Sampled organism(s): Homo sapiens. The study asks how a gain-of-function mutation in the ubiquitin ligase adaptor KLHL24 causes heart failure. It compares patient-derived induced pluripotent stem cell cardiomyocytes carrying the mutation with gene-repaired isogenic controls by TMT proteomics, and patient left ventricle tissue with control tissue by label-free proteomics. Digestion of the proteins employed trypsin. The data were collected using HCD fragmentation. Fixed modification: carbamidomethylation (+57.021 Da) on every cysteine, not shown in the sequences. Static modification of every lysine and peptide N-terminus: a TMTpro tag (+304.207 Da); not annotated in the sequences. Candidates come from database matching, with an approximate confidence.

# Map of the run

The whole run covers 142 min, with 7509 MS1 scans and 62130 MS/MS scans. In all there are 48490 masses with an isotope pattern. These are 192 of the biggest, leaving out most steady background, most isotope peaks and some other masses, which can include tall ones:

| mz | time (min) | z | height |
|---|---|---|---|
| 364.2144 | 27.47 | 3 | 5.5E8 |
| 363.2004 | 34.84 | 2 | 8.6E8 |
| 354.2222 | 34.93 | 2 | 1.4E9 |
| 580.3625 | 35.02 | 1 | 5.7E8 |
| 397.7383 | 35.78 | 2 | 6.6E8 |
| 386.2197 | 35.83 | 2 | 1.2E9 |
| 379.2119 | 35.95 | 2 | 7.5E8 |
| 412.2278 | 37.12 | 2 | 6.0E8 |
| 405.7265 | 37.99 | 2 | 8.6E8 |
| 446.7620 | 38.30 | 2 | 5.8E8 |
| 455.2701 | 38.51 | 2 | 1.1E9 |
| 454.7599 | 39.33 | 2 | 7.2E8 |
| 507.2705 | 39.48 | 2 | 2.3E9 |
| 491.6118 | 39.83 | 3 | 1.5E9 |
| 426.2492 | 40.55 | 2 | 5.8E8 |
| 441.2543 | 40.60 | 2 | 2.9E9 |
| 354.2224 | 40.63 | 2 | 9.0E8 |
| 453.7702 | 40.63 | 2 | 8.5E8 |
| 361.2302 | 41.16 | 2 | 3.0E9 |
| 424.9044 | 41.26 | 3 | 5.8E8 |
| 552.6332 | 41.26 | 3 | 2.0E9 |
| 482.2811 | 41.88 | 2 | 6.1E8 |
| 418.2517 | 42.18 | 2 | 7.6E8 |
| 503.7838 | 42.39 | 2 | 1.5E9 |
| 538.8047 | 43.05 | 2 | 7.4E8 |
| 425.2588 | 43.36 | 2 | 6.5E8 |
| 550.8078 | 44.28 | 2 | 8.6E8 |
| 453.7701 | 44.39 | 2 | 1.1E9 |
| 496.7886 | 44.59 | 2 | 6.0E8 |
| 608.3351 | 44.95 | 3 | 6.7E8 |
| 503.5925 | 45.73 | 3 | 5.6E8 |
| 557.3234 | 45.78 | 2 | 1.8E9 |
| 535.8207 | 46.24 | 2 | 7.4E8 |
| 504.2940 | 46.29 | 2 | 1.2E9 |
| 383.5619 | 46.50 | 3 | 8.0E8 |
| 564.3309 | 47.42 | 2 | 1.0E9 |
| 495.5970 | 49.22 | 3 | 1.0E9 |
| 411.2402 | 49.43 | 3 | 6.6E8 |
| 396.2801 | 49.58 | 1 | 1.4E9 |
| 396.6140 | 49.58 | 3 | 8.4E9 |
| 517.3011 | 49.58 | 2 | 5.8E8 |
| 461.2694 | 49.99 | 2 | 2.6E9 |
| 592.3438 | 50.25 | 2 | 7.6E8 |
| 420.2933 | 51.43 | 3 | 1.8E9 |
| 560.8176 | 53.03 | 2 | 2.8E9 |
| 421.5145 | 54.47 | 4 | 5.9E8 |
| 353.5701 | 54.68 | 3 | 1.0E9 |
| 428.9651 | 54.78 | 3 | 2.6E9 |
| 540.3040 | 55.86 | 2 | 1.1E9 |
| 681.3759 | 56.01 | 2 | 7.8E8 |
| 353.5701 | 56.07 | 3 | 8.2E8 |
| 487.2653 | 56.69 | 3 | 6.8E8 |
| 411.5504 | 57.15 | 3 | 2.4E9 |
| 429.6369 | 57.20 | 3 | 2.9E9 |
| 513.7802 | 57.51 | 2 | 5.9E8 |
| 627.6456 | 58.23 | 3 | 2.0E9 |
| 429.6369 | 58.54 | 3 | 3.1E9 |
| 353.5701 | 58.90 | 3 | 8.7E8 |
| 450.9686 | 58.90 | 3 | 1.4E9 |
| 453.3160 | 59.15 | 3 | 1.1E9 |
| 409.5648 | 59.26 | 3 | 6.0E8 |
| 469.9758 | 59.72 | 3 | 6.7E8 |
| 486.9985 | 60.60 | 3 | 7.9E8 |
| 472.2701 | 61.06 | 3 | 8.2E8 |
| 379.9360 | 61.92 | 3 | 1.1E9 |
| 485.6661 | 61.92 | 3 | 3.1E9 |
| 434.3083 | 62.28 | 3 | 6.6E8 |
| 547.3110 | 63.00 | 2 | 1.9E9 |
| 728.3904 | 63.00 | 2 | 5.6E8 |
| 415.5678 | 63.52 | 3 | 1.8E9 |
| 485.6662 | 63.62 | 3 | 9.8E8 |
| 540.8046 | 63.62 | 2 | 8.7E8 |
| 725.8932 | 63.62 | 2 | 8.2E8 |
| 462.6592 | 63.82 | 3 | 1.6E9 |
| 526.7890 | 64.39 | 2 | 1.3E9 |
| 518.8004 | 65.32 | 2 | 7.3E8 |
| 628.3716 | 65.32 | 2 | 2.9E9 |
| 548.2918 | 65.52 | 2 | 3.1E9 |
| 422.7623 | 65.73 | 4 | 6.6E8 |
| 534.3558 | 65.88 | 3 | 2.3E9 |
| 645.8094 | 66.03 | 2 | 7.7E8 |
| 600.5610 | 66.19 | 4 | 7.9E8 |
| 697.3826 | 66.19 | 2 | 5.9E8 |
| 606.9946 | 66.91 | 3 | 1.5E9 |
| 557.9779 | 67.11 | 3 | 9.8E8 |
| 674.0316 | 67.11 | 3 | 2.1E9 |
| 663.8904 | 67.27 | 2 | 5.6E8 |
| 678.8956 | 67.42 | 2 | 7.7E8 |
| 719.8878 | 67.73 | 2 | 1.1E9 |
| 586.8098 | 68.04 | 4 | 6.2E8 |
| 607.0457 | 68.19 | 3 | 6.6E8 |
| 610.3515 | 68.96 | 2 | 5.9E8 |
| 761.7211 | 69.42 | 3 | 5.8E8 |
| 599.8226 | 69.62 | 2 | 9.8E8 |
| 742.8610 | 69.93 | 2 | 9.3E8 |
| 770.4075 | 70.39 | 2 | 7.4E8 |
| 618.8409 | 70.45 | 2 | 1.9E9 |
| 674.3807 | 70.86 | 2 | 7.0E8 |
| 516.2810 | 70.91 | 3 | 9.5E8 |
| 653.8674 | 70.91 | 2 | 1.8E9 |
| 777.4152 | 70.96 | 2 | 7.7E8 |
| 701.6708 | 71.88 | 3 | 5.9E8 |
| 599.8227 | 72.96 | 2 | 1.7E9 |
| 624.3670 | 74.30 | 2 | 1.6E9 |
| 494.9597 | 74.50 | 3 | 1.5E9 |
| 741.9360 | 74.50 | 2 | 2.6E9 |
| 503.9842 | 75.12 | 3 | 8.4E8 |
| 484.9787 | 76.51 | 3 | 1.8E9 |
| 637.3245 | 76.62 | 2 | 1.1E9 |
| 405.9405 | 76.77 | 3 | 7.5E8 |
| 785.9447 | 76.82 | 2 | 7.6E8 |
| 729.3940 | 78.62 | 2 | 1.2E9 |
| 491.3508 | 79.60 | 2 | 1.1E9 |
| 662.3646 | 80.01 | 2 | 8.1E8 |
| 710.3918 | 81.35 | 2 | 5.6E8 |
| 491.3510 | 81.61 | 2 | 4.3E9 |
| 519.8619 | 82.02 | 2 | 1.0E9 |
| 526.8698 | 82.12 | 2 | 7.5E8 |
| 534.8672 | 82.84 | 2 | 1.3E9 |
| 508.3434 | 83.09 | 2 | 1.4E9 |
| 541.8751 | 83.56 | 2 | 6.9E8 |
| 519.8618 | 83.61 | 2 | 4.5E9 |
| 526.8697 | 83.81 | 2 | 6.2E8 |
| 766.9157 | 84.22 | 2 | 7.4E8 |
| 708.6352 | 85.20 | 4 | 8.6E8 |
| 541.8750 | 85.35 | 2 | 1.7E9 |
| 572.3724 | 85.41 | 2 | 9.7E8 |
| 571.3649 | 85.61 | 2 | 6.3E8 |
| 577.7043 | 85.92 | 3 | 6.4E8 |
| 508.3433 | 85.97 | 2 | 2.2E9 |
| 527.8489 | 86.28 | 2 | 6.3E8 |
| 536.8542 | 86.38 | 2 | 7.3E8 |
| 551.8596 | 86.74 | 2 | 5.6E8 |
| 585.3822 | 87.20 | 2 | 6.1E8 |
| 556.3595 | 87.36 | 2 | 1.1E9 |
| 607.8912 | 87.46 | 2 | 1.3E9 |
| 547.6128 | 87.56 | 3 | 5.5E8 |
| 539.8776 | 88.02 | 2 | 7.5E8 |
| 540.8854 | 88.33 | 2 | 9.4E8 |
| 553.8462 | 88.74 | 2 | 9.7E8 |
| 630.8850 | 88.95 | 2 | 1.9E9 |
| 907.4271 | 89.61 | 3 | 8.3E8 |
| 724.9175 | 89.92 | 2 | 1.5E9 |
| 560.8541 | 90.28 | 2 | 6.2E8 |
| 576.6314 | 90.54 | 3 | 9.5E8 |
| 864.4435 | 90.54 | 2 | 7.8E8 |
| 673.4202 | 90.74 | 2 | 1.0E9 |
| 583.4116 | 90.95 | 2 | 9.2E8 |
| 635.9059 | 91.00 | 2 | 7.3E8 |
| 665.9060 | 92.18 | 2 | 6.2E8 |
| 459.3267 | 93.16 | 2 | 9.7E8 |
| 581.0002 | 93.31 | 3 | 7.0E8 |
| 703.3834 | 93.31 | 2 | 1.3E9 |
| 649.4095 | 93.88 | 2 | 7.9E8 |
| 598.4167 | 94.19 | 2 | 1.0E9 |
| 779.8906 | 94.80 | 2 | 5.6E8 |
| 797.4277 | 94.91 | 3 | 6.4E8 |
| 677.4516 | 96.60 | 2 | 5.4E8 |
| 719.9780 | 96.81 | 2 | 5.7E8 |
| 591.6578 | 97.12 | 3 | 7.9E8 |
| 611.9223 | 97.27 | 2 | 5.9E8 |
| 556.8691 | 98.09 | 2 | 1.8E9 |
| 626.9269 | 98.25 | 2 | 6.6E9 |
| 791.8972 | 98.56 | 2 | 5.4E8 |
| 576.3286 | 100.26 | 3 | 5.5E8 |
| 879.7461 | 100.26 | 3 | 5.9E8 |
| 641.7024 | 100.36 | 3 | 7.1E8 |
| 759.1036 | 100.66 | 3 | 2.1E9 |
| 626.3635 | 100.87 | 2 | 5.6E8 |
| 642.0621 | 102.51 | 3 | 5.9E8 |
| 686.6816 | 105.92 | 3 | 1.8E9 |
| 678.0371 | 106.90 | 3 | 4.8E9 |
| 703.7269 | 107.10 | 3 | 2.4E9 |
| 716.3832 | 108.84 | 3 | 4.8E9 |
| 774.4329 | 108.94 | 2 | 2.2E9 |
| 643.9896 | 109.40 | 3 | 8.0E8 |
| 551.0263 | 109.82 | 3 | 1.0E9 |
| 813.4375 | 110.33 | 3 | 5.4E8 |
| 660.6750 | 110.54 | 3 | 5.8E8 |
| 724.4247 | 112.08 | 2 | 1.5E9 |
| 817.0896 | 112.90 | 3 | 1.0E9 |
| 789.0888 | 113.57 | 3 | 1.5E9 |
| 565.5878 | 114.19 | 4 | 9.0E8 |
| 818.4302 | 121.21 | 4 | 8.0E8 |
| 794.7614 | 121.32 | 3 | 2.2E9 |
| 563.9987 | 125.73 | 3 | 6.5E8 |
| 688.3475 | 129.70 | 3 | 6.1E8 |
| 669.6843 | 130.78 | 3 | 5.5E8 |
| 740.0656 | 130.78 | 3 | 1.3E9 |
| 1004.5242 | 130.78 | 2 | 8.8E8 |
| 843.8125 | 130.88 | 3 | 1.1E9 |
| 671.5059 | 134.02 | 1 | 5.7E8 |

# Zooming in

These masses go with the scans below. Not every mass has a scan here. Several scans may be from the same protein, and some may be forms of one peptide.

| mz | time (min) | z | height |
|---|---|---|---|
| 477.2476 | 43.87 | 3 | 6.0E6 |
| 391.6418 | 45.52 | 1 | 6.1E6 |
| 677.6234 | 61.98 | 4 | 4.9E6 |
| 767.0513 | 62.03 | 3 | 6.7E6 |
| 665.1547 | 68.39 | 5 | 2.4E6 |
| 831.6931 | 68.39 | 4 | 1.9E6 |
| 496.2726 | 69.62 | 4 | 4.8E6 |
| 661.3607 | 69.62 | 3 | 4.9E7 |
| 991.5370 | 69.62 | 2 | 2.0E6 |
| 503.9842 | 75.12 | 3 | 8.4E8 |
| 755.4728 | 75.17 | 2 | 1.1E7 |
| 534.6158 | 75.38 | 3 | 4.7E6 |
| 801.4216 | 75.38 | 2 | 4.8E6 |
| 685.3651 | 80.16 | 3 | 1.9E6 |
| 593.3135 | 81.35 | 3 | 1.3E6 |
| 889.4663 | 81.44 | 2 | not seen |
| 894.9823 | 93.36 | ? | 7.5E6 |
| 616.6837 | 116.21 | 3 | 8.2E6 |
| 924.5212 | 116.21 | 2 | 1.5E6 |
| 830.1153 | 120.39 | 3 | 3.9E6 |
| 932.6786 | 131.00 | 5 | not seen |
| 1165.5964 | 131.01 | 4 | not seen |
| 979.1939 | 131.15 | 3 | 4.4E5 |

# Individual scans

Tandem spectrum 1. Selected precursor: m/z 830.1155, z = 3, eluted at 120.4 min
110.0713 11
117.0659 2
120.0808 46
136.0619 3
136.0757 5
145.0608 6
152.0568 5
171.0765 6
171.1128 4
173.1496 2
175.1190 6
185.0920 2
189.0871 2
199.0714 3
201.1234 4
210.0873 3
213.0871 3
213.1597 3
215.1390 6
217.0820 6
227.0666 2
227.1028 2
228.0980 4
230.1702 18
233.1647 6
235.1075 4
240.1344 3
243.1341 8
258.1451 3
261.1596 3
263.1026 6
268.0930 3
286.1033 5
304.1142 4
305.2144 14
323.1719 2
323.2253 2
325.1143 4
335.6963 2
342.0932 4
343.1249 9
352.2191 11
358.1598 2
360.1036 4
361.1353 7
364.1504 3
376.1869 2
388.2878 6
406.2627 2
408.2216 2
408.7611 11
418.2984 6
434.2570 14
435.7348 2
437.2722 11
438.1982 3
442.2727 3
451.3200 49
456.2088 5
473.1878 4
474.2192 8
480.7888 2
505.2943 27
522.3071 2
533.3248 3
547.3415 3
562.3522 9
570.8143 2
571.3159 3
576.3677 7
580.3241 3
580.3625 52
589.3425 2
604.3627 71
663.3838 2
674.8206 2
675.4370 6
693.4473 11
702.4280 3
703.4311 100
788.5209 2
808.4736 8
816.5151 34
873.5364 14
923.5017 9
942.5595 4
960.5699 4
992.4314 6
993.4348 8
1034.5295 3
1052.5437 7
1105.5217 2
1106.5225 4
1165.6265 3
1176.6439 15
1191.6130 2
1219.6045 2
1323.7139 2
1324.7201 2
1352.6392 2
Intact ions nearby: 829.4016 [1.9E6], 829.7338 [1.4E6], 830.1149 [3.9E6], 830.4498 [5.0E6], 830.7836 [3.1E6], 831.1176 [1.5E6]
Possible peptides: {"EAVVLGSTDFLEDDIEK": "very strong"}
Peaks accounted for:
y1: 451.3200
y2: 580.3625
y3: 693.4473
y4: 808.4736
y5: 923.5017
y6: 1052.5437
y7: 1165.6265
b1: 434.2570
b2: 505.2943
b3: 604.3627
b4: 703.4311
b5: 816.5151
b6: 873.5364
b7: 960.5699
b9: 1176.6439
b10: 1323.7139
y2-H2O: 562.3522
y3-H2O: 675.4370
y6-H2O: 1034.5295
b7-H2O: 942.5595
a1: 406.2627
a3: 576.3677
a5: 788.5209
internal GS-CO: 117.0659
internal GS: 145.0608
internal ST-H2O: 171.0765
internal AV: 171.1128
internal ST: 189.0871
internal TD-H2O: 199.0714
internal VL: 213.1597
internal LE-CO: 215.1390
internal TD: 217.0820
internal FL-CO: 233.1647
internal DF-CO: 235.1075
internal LGS-H2O: 240.1344
internal LE: 243.1341
internal LGS: 258.1451
internal FL: 261.1596
internal DF: 263.1026
internal STD-H2O: 286.1033
internal STD: 304.1142
internal EDD-H2O: 342.0932
internal LED: 358.1598
internal EDD: 360.1036
internal GSTD: 361.1353
internal TDF: 364.1504
internal DFL: 376.1869
internal LEDD: 473.1878
imm F: 120.0808
cleaved tag: 305.2144
b10+i: 1324.7201

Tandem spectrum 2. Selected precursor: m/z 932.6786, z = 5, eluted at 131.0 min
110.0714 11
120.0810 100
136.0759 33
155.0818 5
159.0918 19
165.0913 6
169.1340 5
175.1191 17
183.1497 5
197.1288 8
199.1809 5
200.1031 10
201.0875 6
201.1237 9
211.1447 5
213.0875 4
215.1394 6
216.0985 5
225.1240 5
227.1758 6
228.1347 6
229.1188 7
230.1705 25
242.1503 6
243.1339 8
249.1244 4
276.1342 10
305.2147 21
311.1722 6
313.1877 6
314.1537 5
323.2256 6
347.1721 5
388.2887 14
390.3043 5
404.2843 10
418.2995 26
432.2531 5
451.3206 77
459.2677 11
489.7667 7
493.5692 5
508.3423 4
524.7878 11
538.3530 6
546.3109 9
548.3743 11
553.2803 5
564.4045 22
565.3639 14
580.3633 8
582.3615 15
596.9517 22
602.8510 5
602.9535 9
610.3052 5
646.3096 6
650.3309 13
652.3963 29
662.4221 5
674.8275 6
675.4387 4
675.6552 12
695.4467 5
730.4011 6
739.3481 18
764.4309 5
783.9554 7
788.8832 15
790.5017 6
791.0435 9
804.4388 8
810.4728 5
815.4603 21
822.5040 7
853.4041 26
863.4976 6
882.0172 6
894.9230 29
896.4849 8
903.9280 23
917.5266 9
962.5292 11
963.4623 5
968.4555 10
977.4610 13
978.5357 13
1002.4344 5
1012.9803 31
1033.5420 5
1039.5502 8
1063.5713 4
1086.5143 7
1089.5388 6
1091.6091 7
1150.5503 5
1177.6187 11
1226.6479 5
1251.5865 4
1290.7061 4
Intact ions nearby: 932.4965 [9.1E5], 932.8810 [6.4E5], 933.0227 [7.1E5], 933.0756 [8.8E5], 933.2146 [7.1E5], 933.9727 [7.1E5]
Possible peptides: {"PEEVHHGEEEVETFAFQAEIAQLMSLIINTFYSNK": "very strong"}
Peaks accounted for:
y1: 451.3206
y2: 565.3639
y3: 652.3963
y4: 815.4603
y5: 962.5292
y6: 1063.5713
y7: 1177.6187
y8: 1290.7061
b5: 896.4849
b6: 1033.5420
b8²⁺: 610.3052
b9²⁺: 674.8275
b10²⁺: 739.3481
b11²⁺: 788.8832
b12²⁺: 853.4041
b13²⁺: 903.9280
b13³⁺: 602.9535
b14²⁺: 977.4610
b15²⁺: 1012.9803
b15³⁺: 675.6552
b16²⁺: 1086.5143
b17²⁺: 1150.5503
b18³⁺: 791.0435
b13-H2O²⁺: 894.9230
b14-H2O²⁺: 968.4555
internal LI-CO: 199.1809
internal QA: 200.1031
internal AE: 201.0875
internal SL: 201.1237
internal EI-CO: 215.1394
internal NT: 216.0985
internal EI-H2O: 225.1240
internal LI: 227.1758
internal IN: 228.1347
internal EV: 229.1188
internal QL: 242.1503
internal EI: 243.1339
internal TF: 249.1244
internal FQ: 276.1342
internal IAQ: 313.1877
internal AFQ: 347.1721
imm H: 110.0714
imm F: 120.0810
imm Y: 136.0759
cleaved tag: 305.2147

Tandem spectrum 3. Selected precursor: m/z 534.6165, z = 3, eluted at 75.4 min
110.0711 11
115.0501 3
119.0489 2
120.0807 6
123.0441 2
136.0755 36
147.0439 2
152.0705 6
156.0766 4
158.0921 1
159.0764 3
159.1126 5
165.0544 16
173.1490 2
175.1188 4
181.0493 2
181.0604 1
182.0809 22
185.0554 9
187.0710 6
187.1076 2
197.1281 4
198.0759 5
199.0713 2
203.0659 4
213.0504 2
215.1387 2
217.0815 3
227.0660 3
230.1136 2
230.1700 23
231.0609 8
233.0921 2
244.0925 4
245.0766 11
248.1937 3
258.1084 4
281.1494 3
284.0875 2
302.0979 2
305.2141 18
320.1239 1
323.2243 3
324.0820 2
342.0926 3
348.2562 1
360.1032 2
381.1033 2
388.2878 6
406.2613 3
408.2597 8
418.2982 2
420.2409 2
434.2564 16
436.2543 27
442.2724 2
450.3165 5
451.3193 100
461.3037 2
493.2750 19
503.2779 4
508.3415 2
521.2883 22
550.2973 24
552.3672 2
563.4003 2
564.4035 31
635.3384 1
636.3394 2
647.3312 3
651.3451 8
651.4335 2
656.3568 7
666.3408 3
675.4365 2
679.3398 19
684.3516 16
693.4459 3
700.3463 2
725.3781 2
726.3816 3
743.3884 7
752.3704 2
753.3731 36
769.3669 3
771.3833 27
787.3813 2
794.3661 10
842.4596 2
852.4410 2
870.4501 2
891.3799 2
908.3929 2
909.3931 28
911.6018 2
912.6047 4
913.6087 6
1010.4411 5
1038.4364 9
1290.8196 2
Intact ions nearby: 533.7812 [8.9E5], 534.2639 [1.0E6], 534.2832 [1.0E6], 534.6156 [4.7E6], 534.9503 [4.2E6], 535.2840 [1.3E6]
Possible peptides: {"MGGEDDELK": "very strong"}
Peaks accounted for:
y1: 451.3193
y2: 564.4035
y3: 693.4459
b1: 436.2543
b2: 493.2750
b3: 550.2973
b4: 679.3398
b5: 794.3661
b6: 909.3931
b7: 1038.4364
y3-H2O: 675.4365
b6-H2O: 891.3799
a1: 408.2597
a4: 651.3451
a7: 1010.4411
internal GGE: 244.0925
internal GED-H2O: 284.0875
internal GED: 302.0979
internal EDD-H2O: 342.0926
internal EDD: 360.1032
cleaved tag: 305.2141

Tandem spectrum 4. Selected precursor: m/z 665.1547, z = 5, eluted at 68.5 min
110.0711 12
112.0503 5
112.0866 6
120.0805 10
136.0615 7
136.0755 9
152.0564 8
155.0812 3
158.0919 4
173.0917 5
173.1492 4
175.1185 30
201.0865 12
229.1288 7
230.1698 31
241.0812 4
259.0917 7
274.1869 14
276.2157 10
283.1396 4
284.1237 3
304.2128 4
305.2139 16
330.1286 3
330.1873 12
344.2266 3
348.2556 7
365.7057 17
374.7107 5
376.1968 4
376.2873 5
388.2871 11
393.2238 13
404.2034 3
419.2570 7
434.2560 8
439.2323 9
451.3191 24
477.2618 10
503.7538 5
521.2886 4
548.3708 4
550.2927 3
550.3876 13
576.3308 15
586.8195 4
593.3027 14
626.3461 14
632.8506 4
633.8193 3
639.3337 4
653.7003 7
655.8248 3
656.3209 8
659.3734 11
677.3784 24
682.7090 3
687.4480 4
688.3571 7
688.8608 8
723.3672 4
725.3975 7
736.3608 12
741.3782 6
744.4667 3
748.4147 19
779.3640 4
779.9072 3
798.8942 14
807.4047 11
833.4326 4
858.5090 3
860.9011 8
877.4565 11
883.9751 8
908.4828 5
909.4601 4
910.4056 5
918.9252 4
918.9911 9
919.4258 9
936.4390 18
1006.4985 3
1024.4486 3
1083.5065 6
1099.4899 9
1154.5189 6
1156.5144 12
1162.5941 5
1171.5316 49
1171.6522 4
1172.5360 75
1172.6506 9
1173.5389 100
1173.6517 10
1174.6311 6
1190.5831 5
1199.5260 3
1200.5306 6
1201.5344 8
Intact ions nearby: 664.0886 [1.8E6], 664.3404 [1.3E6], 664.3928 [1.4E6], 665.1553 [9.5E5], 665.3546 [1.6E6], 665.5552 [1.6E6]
Possible peptides: {"GDVTAEEAAGASPAKAN(+0.98)GQENGHVK": "strong"}
Peaks accounted for:
y1: 451.3191
y2: 550.3876
y3: 687.4480
y3²⁺: 344.2266
y4: 744.4667
y5: 858.5090
y8²⁺: 586.8195
y13³⁺: 653.7003
y14³⁺: 682.7090
y16³⁺: 725.3975
b2: 477.2618
b3: 576.3308
b4: 677.3784
b5: 748.4147
b6: 877.4565
b7: 1006.4985
b4-H2O: 659.3734
imm H: 110.0711
cleaved tag: 305.2139

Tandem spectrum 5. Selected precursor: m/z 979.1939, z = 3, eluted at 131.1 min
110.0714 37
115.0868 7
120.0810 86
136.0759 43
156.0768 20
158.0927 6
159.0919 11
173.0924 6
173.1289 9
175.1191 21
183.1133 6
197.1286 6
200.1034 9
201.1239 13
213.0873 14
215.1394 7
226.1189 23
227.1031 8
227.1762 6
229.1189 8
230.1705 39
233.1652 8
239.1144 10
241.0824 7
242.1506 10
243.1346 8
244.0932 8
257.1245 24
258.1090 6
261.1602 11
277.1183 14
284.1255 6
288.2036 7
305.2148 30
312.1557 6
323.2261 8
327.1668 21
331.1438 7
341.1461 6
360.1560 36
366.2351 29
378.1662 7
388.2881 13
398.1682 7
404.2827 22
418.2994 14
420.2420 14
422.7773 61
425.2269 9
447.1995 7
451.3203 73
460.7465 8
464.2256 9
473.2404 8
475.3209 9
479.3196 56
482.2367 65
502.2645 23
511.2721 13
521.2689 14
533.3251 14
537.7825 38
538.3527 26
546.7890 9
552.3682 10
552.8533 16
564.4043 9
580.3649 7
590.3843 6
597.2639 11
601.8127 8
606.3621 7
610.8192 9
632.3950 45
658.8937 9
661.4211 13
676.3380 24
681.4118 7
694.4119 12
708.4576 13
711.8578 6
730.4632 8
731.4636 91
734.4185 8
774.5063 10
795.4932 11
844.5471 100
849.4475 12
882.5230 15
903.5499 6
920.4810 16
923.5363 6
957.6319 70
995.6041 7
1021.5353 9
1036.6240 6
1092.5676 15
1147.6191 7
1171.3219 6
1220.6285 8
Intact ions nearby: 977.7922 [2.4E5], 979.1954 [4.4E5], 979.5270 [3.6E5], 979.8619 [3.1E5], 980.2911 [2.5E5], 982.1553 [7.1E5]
Possible peptides: {"DLVVLLFETALLSSGFSLEDPQTH": "strong"}
Peaks accounted for:
y1: 156.0768
y2: 257.1245
y4: 482.2367
y5: 597.2639
b1: 420.2420
b2: 533.3251
b3: 632.3950
b4: 731.4636
b5: 844.5471
b6: 957.6319
y2-H2O: 239.1144
y4-H2O: 464.2256
internal PQT: 327.1668
internal DPQ: 341.1461
internal FET-H2O: 360.1560
internal FET: 378.1662
imm H: 110.0714
imm F: 120.0810
cleaved tag: 305.2148

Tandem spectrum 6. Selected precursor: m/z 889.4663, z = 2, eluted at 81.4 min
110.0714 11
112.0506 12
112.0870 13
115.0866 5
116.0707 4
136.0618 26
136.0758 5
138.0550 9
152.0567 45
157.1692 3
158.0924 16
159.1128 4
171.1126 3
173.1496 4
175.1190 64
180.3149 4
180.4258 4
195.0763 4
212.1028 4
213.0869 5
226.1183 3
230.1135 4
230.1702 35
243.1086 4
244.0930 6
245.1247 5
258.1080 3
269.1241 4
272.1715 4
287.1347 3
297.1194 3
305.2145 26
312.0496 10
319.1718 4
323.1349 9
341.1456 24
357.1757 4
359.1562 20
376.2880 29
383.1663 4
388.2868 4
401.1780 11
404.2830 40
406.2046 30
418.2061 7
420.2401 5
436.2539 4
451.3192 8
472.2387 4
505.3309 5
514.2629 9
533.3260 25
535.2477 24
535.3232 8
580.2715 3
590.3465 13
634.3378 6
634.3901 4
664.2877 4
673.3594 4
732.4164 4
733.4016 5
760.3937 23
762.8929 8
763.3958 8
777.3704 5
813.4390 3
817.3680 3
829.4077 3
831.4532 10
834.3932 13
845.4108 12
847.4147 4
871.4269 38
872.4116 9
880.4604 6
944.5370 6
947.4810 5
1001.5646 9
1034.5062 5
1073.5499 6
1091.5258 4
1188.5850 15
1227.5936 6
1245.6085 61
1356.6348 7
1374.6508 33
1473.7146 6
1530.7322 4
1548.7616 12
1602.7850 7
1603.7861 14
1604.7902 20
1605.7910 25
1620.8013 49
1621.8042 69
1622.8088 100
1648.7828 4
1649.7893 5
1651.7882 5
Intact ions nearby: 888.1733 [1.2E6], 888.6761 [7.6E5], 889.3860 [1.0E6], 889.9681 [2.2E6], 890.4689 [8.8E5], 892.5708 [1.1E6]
Possible peptides: {"VEGPGSLGLEESGSR": "very strong"}
Peaks accounted for:
y1: 175.1190
y3: 319.1718
y4: 406.2046
y5: 535.2477
y6: 664.2877
y7: 777.3704
y8: 834.3932
y9: 947.4810
y10: 1034.5062
y11: 1091.5258
y12: 1188.5850
y13: 1245.6085
y14: 1374.6508
b1: 404.2830
b2: 533.3260
b3: 590.3465
b6: 831.4532
b7: 944.5370
b8: 1001.5646
y1-NH3: 158.0924
y2-NH3: 245.1247
y8-NH3: 817.3680
y13-H2O: 1227.5936
y14-H2O: 1356.6348
b6-H2O: 813.4390
a1: 376.2880
a2: 505.3309
parent-H2O²⁺: 880.4604
internal GPG: 212.1028
internal EGPG: 341.1456
imm R-NH3: 112.0870
cleaved tag: 305.2145

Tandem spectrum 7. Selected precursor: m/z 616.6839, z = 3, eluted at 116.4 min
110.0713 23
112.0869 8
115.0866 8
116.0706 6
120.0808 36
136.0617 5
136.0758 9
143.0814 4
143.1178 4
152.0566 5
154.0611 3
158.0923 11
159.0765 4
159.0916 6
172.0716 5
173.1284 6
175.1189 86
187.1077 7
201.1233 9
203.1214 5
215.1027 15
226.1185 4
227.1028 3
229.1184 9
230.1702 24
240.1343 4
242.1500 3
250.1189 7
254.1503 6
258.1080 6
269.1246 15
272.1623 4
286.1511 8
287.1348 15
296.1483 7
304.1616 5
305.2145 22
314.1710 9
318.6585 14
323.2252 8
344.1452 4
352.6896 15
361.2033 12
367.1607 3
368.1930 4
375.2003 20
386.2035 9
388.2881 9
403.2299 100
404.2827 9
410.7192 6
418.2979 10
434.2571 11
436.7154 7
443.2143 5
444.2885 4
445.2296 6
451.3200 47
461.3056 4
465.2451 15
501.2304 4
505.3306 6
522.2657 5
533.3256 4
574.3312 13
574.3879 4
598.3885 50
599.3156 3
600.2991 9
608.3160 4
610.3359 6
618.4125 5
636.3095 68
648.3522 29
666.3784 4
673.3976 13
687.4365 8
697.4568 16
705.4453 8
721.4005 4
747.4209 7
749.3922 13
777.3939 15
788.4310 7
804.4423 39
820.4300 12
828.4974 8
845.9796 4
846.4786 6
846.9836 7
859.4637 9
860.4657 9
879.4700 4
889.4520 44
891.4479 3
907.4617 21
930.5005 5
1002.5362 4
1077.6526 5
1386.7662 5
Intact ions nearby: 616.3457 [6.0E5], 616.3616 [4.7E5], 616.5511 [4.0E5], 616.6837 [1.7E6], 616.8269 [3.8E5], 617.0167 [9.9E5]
Possible peptides: {"CGNIASIMVFK": "very strong"}
Peaks accounted for:
y1: 451.3200
y2: 598.3885
y3: 697.4568
y4: 828.4974
b1: 465.2451
b2: 522.2657
b3: 636.3095
b4: 749.3922
b5: 820.4300
b6: 907.4617
b6-H2O: 889.4520
b7-H2O: 1002.5362
a3: 608.3160
a4: 721.4005
a6: 879.4700
internal IAS-H2O: 254.1503
internal IAS: 272.1623
internal NIAS: 386.2035
imm F: 120.0808
cleaved tag: 305.2145

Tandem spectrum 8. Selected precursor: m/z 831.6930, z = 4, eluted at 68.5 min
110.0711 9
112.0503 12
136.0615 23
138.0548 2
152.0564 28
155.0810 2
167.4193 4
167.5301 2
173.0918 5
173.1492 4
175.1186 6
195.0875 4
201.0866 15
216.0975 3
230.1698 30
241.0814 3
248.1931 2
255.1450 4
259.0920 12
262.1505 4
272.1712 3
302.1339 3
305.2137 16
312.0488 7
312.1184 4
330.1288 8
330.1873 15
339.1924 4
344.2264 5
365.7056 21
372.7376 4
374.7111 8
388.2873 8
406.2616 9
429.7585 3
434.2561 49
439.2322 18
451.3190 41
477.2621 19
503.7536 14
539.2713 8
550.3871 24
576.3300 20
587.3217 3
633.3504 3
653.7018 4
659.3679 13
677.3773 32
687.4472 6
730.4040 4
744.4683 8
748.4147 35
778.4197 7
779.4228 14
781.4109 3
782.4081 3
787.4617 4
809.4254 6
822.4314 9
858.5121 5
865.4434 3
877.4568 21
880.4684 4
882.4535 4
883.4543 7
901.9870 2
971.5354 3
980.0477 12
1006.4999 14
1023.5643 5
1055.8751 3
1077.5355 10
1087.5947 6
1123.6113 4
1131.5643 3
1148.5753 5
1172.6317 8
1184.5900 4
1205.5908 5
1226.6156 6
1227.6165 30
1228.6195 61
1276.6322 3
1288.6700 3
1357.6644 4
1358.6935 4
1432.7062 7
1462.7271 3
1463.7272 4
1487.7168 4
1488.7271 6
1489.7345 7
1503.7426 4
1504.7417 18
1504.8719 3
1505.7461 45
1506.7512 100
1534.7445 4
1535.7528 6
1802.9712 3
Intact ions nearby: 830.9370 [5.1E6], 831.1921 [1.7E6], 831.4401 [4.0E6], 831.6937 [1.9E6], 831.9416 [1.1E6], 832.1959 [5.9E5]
Possible peptides: {"GDVTAEEAAGASPAKAN(+0.98)GQENGHVK picked at isotope +2": "strong"}
Peaks accounted for:
y1: 451.3190
y2: 550.3871
y3: 687.4472
y3²⁺: 344.2264
y4: 744.4683
y4²⁺: 372.7376
y5: 858.5121
y5²⁺: 429.7585
y8: 1172.6317
y10: 1358.6935
y13²⁺: 980.0477
y13³⁺: 653.7018
y14²⁺: 1023.5643
y16²⁺: 1087.5947
b2: 477.2621
b3: 576.3300
b4: 677.3773
b5: 748.4147
b6: 877.4568
b7: 1006.4999
b8: 1077.5355
b9: 1148.5753
b10: 1205.5908
b11: 1276.6322
y13-NH3²⁺: 971.5354
b4-H2O: 659.3679
b5-H2O: 730.4040
internal GAS: 216.0975
internal TAE: 302.1339
internal AEE-H2O: 312.1184
internal AEE: 330.1288
internal PAKAN(+0.98): 787.4617
imm H: 110.0711
cleaved tag: 305.2137

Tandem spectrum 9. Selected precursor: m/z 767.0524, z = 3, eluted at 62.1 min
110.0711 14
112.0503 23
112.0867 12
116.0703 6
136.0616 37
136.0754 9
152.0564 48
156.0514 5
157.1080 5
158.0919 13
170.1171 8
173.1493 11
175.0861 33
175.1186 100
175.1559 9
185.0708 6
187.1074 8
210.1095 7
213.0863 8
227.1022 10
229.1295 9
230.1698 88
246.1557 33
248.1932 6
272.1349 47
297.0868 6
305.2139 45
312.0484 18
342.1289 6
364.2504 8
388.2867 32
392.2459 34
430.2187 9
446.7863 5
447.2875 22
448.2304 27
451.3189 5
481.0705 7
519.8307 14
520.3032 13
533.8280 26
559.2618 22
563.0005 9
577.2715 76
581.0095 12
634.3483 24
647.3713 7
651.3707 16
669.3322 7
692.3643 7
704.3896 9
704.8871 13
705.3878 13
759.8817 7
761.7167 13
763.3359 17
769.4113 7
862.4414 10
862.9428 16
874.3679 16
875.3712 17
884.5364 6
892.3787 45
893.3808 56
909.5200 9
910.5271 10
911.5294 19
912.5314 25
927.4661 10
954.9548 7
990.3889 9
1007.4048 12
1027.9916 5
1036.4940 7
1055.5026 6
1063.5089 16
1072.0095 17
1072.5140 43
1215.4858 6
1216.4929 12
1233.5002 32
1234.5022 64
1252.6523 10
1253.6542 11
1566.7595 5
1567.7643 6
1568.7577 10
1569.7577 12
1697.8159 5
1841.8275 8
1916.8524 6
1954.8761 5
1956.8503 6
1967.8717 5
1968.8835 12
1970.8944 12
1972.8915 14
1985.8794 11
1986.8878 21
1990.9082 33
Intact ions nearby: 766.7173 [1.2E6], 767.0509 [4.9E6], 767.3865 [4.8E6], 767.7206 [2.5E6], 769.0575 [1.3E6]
Possible peptides: no confident match

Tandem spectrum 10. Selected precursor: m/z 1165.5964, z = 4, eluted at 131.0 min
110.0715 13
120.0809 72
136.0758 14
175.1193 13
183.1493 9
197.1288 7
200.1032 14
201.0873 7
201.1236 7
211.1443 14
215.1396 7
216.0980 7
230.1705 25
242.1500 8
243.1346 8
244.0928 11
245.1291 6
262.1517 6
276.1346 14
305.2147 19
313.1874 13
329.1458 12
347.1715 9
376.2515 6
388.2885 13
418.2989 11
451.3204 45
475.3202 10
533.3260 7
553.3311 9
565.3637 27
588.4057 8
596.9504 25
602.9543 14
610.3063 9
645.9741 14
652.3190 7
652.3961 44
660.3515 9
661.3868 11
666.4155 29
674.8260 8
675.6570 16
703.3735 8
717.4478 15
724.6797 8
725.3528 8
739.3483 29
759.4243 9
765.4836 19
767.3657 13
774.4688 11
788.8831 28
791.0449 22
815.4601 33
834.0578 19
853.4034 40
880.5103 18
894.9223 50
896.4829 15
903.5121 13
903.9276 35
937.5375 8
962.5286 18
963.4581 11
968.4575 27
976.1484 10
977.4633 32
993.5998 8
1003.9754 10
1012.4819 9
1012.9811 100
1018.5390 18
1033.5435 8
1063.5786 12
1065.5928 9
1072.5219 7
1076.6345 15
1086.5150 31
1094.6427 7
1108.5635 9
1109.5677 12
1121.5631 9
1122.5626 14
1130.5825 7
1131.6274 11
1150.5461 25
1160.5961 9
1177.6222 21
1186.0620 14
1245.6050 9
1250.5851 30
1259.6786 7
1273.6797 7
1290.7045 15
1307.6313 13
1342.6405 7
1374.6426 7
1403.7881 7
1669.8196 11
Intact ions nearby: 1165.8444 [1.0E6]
The same neutral mass as scan 2, at another charge and at about the same time. The peaks in common include that scan's y1, y2, y3, y4, y5, y6, y7 and y8.
Possible peptides: {"PEEVHHGEEEVETFAFQAEIAQLMSLIINTFYSNK": "very strong"}
Peaks accounted for:
y1: 451.3204
y2: 565.3637
y3: 652.3961
y4: 815.4601
y5: 962.5286
y6: 1063.5786
y7: 1177.6222
y8: 1290.7045
y9: 1403.7881
b3: 660.3515
b4: 759.4243
b5: 896.4829
b6: 1033.5435
b8²⁺: 610.3063
b9²⁺: 674.8260
b10²⁺: 739.3483
b11²⁺: 788.8831
b12²⁺: 853.4034
b13²⁺: 903.9276
b13³⁺: 602.9543
b14²⁺: 977.4633
b15²⁺: 1012.9811
b15³⁺: 675.6570
b16²⁺: 1086.5150
b16³⁺: 724.6797
b17²⁺: 1150.5461
b17³⁺: 767.3657
b18²⁺: 1186.0620
b18³⁺: 791.0449
b19²⁺: 1250.5851
b19³⁺: 834.0578
b21²⁺: 1342.6405
y7-NH3: 1160.5961
y8-NH3: 1273.6797
b13-H2O²⁺: 894.9223
b14-H2O²⁺: 968.4575
b15-H2O²⁺: 1003.9754
internal QA: 200.1032
internal AE: 201.0873
internal SL: 201.1236
internal EI-CO: 215.1396
internal NT: 216.0980
internal QL: 242.1500
internal EI: 243.1346
internal FQ: 276.1346
internal IAQ: 313.1874
internal QAE: 329.1458
internal AFQ: 347.1715
imm H: 110.0715
imm F: 120.0809
imm Y: 136.0758
cleaved tag: 305.2147

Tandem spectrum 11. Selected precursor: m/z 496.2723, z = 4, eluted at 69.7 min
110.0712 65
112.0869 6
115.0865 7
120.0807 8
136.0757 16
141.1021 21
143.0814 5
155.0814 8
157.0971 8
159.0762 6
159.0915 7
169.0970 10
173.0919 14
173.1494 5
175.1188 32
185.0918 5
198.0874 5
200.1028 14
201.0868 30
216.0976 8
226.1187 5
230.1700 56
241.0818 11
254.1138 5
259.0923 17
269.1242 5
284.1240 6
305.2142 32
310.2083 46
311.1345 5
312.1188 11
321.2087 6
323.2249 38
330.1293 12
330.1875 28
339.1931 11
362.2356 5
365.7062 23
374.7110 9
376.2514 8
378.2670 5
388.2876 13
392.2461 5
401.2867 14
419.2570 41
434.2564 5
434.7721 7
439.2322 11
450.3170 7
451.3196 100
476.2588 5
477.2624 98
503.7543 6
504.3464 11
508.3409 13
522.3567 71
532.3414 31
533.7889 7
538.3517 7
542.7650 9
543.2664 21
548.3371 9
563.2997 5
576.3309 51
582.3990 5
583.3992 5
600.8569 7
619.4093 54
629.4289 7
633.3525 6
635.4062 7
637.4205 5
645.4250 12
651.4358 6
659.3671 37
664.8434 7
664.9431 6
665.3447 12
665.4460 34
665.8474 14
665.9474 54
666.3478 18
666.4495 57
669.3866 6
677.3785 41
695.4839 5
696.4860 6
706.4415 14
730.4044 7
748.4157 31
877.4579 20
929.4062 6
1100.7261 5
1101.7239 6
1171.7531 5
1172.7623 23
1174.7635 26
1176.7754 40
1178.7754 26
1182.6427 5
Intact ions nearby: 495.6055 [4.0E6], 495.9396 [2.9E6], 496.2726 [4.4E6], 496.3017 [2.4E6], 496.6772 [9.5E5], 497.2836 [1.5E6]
Relative to scan 4, this peptide measures about 1339.68 Da lighter. Recurring here: scan 4's b2, b3, b4, b5, b6 and y1.
Possible peptides: {"GDVTAEEAAGASPAK": "very strong"}
Peaks accounted for:
y1: 451.3196
y2: 522.3567
y3: 619.4093
y3²⁺: 310.2083
y4: 706.4415
b1: 362.2356
b2: 477.2624
b3: 576.3309
b4: 677.3785
b5: 748.4157
b6: 877.4579
y2-H2O: 504.3464
b4-H2O: 659.3671
b5-H2O: 730.4044
a3: 548.3371
internal GAS-H2O: 198.0874
internal AAG: 200.1028
internal GAS: 216.0976
internal AEE-H2O: 312.1188
internal AEE: 330.1293
cleaved tag: 305.2142

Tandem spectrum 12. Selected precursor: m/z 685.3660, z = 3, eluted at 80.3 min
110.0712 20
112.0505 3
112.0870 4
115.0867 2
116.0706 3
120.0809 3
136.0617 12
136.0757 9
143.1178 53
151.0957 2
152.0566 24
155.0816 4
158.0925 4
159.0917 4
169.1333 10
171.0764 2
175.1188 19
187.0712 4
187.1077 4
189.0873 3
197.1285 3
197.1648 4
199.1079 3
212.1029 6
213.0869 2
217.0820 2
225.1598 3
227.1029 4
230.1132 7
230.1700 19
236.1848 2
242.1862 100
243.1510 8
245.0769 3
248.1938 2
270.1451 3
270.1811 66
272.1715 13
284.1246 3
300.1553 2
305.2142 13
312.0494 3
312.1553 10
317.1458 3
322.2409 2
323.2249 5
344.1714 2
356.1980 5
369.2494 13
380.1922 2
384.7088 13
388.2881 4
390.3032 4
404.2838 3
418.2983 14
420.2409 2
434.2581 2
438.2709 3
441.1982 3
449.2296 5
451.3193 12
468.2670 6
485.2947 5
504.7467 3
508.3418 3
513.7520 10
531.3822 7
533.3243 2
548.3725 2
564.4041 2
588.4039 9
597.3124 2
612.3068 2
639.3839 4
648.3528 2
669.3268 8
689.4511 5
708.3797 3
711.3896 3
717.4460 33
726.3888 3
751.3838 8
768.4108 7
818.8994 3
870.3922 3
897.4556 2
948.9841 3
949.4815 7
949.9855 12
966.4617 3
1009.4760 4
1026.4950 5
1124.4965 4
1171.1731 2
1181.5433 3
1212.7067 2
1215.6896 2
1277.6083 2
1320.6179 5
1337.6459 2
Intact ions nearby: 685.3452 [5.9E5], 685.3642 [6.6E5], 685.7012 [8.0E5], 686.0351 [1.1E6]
Possible peptides: {"LLGEPVDEEGPEGRPR": "very strong"}
Peaks accounted for:
y1: 175.1188
y2: 272.1715
y4: 485.2947
y4²⁺: 243.1510
y6: 711.3896
y6²⁺: 356.1980
y7: 768.4108
y7²⁺: 384.7088
y8: 897.4556
y8²⁺: 449.2296
y9: 1026.4950
y9²⁺: 513.7520
y12: 1337.6459
y12²⁺: 669.3268
y15²⁺: 818.8994
b1: 418.2983
b2: 531.3822
b3: 588.4039
b4: 717.4460
y1-NH3: 158.0925
y4-NH3: 468.2670
y5-NH3: 597.3124
y7-NH3: 751.3838
y9-NH3: 1009.4760
y9-H2O²⁺: 504.7467
y10-NH3: 1124.4965
y12-NH3: 1320.6179
a1: 390.3032
a4: 689.4511
internal GEP: 284.1246
internal LGE: 300.1553
internal PVD: 312.1553
internal EPVD: 441.1982
imm R-NH3: 112.0870
cleaved tag: 305.2142

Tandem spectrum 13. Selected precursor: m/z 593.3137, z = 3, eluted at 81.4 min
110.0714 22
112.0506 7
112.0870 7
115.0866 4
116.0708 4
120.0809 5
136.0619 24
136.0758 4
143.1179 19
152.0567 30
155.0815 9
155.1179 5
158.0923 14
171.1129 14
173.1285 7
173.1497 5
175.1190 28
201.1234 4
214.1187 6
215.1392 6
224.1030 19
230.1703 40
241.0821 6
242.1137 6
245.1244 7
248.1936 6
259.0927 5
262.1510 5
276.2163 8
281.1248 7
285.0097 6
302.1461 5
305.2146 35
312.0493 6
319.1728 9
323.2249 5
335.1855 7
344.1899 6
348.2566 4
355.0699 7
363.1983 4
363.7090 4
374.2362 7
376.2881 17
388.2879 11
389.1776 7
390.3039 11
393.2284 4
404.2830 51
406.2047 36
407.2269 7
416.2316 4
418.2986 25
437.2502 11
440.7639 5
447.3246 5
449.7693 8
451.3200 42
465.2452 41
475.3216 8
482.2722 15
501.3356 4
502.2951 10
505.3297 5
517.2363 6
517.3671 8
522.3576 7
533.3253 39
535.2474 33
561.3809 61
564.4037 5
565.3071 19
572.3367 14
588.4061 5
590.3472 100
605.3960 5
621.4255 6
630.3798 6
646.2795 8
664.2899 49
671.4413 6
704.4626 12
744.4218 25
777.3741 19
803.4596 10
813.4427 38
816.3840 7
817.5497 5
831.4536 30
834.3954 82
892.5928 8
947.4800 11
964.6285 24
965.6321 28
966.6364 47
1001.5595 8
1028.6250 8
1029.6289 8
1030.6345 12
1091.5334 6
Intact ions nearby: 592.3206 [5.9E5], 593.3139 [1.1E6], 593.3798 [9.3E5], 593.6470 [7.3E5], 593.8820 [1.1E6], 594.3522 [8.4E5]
Same neutral mass as scan 6, in a different charge state and at about the same time. The peaks in common include that scan's y3, y4, y5, y6, y7, y8, y9 and y11.
Possible peptides: {"VEGPGSLGLEESGSR": "very strong"}
Peaks accounted for:
y1: 175.1190
y2: 262.1510
y3: 319.1728
y4: 406.2047
y5: 535.2474
y6: 664.2899
y7: 777.3741
y8: 834.3954
y9: 947.4800
y11: 1091.5334
b1: 404.2830
b2: 533.3253
b3: 590.3472
b5: 744.4218
b6: 831.4536
b8: 1001.5595
y1-NH3: 158.0923
y2-NH3: 245.1244
y3-NH3: 302.1461
y4-NH3: 389.1776
y5-H2O: 517.2363
y6-H2O: 646.2795
y8-H2O: 816.3840
b3-H2O: 572.3367
b6-H2O: 813.4427
a1: 376.2881
a2: 505.3297
a6: 803.4596
internal LG-CO: 143.1179
internal GP: 155.0815
internal LG: 171.1129
internal SL-CO: 173.1285
internal SL: 201.1234
internal PGS-H2O: 224.1030
internal EE-H2O: 241.0821
internal PGS: 242.1137
internal EE: 259.0927
imm R-NH3: 112.0870
cleaved tag: 305.2146

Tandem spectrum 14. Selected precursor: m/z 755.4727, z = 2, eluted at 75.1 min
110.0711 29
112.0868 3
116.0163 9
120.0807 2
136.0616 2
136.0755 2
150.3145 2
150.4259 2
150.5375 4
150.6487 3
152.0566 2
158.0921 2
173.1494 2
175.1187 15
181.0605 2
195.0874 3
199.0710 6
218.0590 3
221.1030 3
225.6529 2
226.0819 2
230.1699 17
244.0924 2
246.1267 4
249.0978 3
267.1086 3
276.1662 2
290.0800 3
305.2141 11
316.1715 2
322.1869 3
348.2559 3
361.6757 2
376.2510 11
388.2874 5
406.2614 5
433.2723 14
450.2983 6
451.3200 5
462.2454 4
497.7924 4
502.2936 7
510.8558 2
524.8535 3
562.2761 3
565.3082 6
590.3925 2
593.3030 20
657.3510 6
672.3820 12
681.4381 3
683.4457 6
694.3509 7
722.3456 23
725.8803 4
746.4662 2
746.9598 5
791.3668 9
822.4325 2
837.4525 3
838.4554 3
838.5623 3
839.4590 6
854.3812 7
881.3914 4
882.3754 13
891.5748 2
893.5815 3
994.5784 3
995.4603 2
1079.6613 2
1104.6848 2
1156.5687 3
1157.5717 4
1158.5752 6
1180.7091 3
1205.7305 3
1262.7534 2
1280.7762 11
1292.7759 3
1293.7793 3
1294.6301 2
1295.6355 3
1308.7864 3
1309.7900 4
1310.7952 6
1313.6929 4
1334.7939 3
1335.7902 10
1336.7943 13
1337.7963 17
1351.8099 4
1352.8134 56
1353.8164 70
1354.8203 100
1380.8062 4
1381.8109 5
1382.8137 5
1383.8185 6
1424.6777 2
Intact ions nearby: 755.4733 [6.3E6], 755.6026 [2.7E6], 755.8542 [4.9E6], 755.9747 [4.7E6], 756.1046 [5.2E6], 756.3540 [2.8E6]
Possible peptides: {"TKPIWTR": "strong"}
Peaks accounted for:
y1: 175.1187
y2: 276.1662
y3: 462.2454
y5: 672.3820
y6: 1104.6848
b1: 406.2614
b2: 838.5623
b4²⁺: 524.8535
y1-NH3: 158.0921
parent-H2O²⁺: 746.4662
parent-NH3²⁺: 746.9598
imm R-NH3: 112.0868
cleaved tag: 305.2141
Further peaks fit a co-eluting peptide: AGCECLNESDEHGFDNCLRK [z=4] - b2 433.2723, y1 451.3200, b3 593.3030, b4 722.3456, b5 882.3754, y5 994.5784, b6 995.4603, y8 1313.6929

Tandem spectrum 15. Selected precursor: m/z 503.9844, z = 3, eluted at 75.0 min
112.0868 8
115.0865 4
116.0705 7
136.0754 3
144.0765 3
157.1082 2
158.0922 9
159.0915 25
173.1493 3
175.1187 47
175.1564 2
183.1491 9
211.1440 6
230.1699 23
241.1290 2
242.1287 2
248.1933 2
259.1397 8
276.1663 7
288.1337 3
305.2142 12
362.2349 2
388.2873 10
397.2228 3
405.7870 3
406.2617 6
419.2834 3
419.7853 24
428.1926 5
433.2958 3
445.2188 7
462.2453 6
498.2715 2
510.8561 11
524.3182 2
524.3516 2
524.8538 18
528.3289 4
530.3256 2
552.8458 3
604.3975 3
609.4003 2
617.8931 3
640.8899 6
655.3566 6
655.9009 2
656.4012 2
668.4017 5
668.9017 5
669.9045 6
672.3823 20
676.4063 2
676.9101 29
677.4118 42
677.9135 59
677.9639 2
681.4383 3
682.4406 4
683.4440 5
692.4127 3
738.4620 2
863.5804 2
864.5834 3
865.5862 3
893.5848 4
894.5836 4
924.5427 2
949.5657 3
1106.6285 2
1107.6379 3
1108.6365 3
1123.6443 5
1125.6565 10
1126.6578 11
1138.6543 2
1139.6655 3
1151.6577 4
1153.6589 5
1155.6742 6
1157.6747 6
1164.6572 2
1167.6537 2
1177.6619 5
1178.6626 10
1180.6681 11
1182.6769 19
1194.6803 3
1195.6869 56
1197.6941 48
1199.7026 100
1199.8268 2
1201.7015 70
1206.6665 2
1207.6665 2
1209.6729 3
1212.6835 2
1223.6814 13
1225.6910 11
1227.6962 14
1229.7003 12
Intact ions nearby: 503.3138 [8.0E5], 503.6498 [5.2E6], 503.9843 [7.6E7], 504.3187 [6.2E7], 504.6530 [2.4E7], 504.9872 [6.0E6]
The same neutral mass as scan 14, in a different charge state and at about the same time. Recurring here: that scan's b1, b4²⁺, y1, y2, y3 and y5.
Possible peptides: {"TKPIWTR": "very strong"}
Peaks accounted for:
y1: 175.1187
y2: 276.1663
y3: 462.2453
y5: 672.3823
y6²⁺: 552.8458
b1: 406.2617
b2²⁺: 419.7853
b4²⁺: 524.8538
b5²⁺: 617.8931
y1-H2O: 157.1082
y1-NH3: 158.0922
y2-NH3: 259.1397
y3-NH3: 445.2188
y5-NH3: 655.3566
imm R-NH3: 112.0868
imm W: 159.0915
cleaved tag: 305.2142

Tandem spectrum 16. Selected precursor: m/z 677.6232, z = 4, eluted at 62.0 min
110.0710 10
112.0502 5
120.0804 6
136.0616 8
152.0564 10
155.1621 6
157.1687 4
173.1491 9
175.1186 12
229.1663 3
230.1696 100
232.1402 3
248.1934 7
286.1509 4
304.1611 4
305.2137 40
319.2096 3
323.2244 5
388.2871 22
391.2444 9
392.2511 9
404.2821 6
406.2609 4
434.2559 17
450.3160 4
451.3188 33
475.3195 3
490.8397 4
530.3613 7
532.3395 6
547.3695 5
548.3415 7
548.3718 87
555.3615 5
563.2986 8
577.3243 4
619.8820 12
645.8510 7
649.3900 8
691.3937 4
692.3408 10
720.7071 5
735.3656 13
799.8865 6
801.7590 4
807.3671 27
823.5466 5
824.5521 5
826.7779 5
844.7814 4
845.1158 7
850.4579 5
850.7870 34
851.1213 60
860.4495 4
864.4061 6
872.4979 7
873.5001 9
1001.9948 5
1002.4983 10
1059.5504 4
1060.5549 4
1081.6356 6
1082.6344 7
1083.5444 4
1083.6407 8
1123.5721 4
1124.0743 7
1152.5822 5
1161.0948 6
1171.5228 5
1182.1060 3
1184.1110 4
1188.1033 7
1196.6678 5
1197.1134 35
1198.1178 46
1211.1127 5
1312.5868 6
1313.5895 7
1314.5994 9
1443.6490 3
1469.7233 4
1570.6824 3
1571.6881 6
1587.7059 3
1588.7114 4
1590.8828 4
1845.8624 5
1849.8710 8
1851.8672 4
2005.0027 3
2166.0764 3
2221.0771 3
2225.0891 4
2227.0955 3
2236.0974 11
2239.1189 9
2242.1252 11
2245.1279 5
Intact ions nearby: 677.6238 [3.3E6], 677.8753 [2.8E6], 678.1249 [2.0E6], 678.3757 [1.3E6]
Possible peptides: {"EEEDKDDEEKPK": "very strong"}
Peaks accounted for:
y1: 451.3188
y2: 548.3718
y3²⁺: 490.8397
y4²⁺: 555.3615
y5²⁺: 619.8820
b1: 434.2559
b2: 563.2986
b3: 692.3408
b4: 807.3671
b7: 1469.7233
b7²⁺: 735.3656
b8²⁺: 799.8865
b9²⁺: 864.4061
b10³⁺: 720.7071
y2-H2O: 530.3613
a1: 406.2609
internal EEK: 691.3937
cleaved tag: 305.2137

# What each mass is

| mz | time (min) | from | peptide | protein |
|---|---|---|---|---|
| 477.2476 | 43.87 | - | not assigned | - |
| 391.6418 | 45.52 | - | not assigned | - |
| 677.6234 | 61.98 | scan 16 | EEEDKDDEEKPK | HSP90AB1 (or a close relative) |
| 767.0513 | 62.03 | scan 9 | not assigned | - |
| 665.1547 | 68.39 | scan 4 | GDVTAEEAAGASPAKAN(+0.98)GQENGHVK | MARCKSL1 |
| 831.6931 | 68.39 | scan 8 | GDVTAEEAAGASPAKAN(+0.98)GQENGHVK picked at isotope +2 | MARCKSL1 |
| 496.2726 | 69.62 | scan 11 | GDVTAEEAAGASPAK | MARCKSL1 |
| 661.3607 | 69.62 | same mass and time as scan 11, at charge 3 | GDVTAEEAAGASPAK | MARCKSL1 |
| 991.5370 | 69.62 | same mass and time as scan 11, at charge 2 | GDVTAEEAAGASPAK | MARCKSL1 |
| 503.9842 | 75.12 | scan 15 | TKPIWTR | HSP90AB1 (or a close relative) |
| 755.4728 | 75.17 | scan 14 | TKPIWTR | HSP90AB1 (or a close relative) |
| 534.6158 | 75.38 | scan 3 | MGGEDDELK | PPP1R8 |
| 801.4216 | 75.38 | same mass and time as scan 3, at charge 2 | MGGEDDELK | PPP1R8 |
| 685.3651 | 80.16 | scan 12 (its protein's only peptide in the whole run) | LLGEPVDEEGPEGRPR | EID2 (rests on one peptide) |
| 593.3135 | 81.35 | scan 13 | VEGPGSLGLEESGSR | PPP1R8 |
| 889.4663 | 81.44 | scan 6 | VEGPGSLGLEESGSR | PPP1R8 |
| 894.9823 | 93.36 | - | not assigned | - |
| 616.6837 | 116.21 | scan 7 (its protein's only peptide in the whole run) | CGNIASIMVFK | PPP6C (rests on one peptide) |
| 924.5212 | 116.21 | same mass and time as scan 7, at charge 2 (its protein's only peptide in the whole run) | CGNIASIMVFK | PPP6C (rests on one peptide) |
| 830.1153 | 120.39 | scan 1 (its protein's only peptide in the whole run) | EAVVLGSTDFLEDDIEK | DESI2 (rests on one peptide) |
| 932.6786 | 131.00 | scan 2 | PEEVHHGEEEVETFAFQAEIAQLMSLIINTFYSNK | HSP90AB1 |
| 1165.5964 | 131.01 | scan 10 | PEEVHHGEEEVETFAFQAEIAQLMSLIINTFYSNK | HSP90AB1 |
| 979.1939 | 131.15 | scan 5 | DLVVLLFETALLSSGFSLEDPQTH | HSP90AB1 (or a close relative) |

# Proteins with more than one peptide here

- Scans 2, 5, 10, 14, 15 and 16: 4 peptides of Heat shock protein HSP 90-beta (HSP90AB1, P08238). These scans cover residues 2-36, 238-249, 285-291 and 653-676 of its 724 residues. 3 of the peptides could also come from a close relative.
- Scans 3, 6 and 13: 2 peptides of Nuclear inhibitor of protein phosphatase 1 (PPP1R8, Q12972). These scans cover residues 143-151 and 238-252 of its 351 residues.
- Scans 4, 8 and 11: 2 peptides of MARCKS-related protein (MARCKSL1, P49006). These scans cover residues 11-35 of its 195 residues.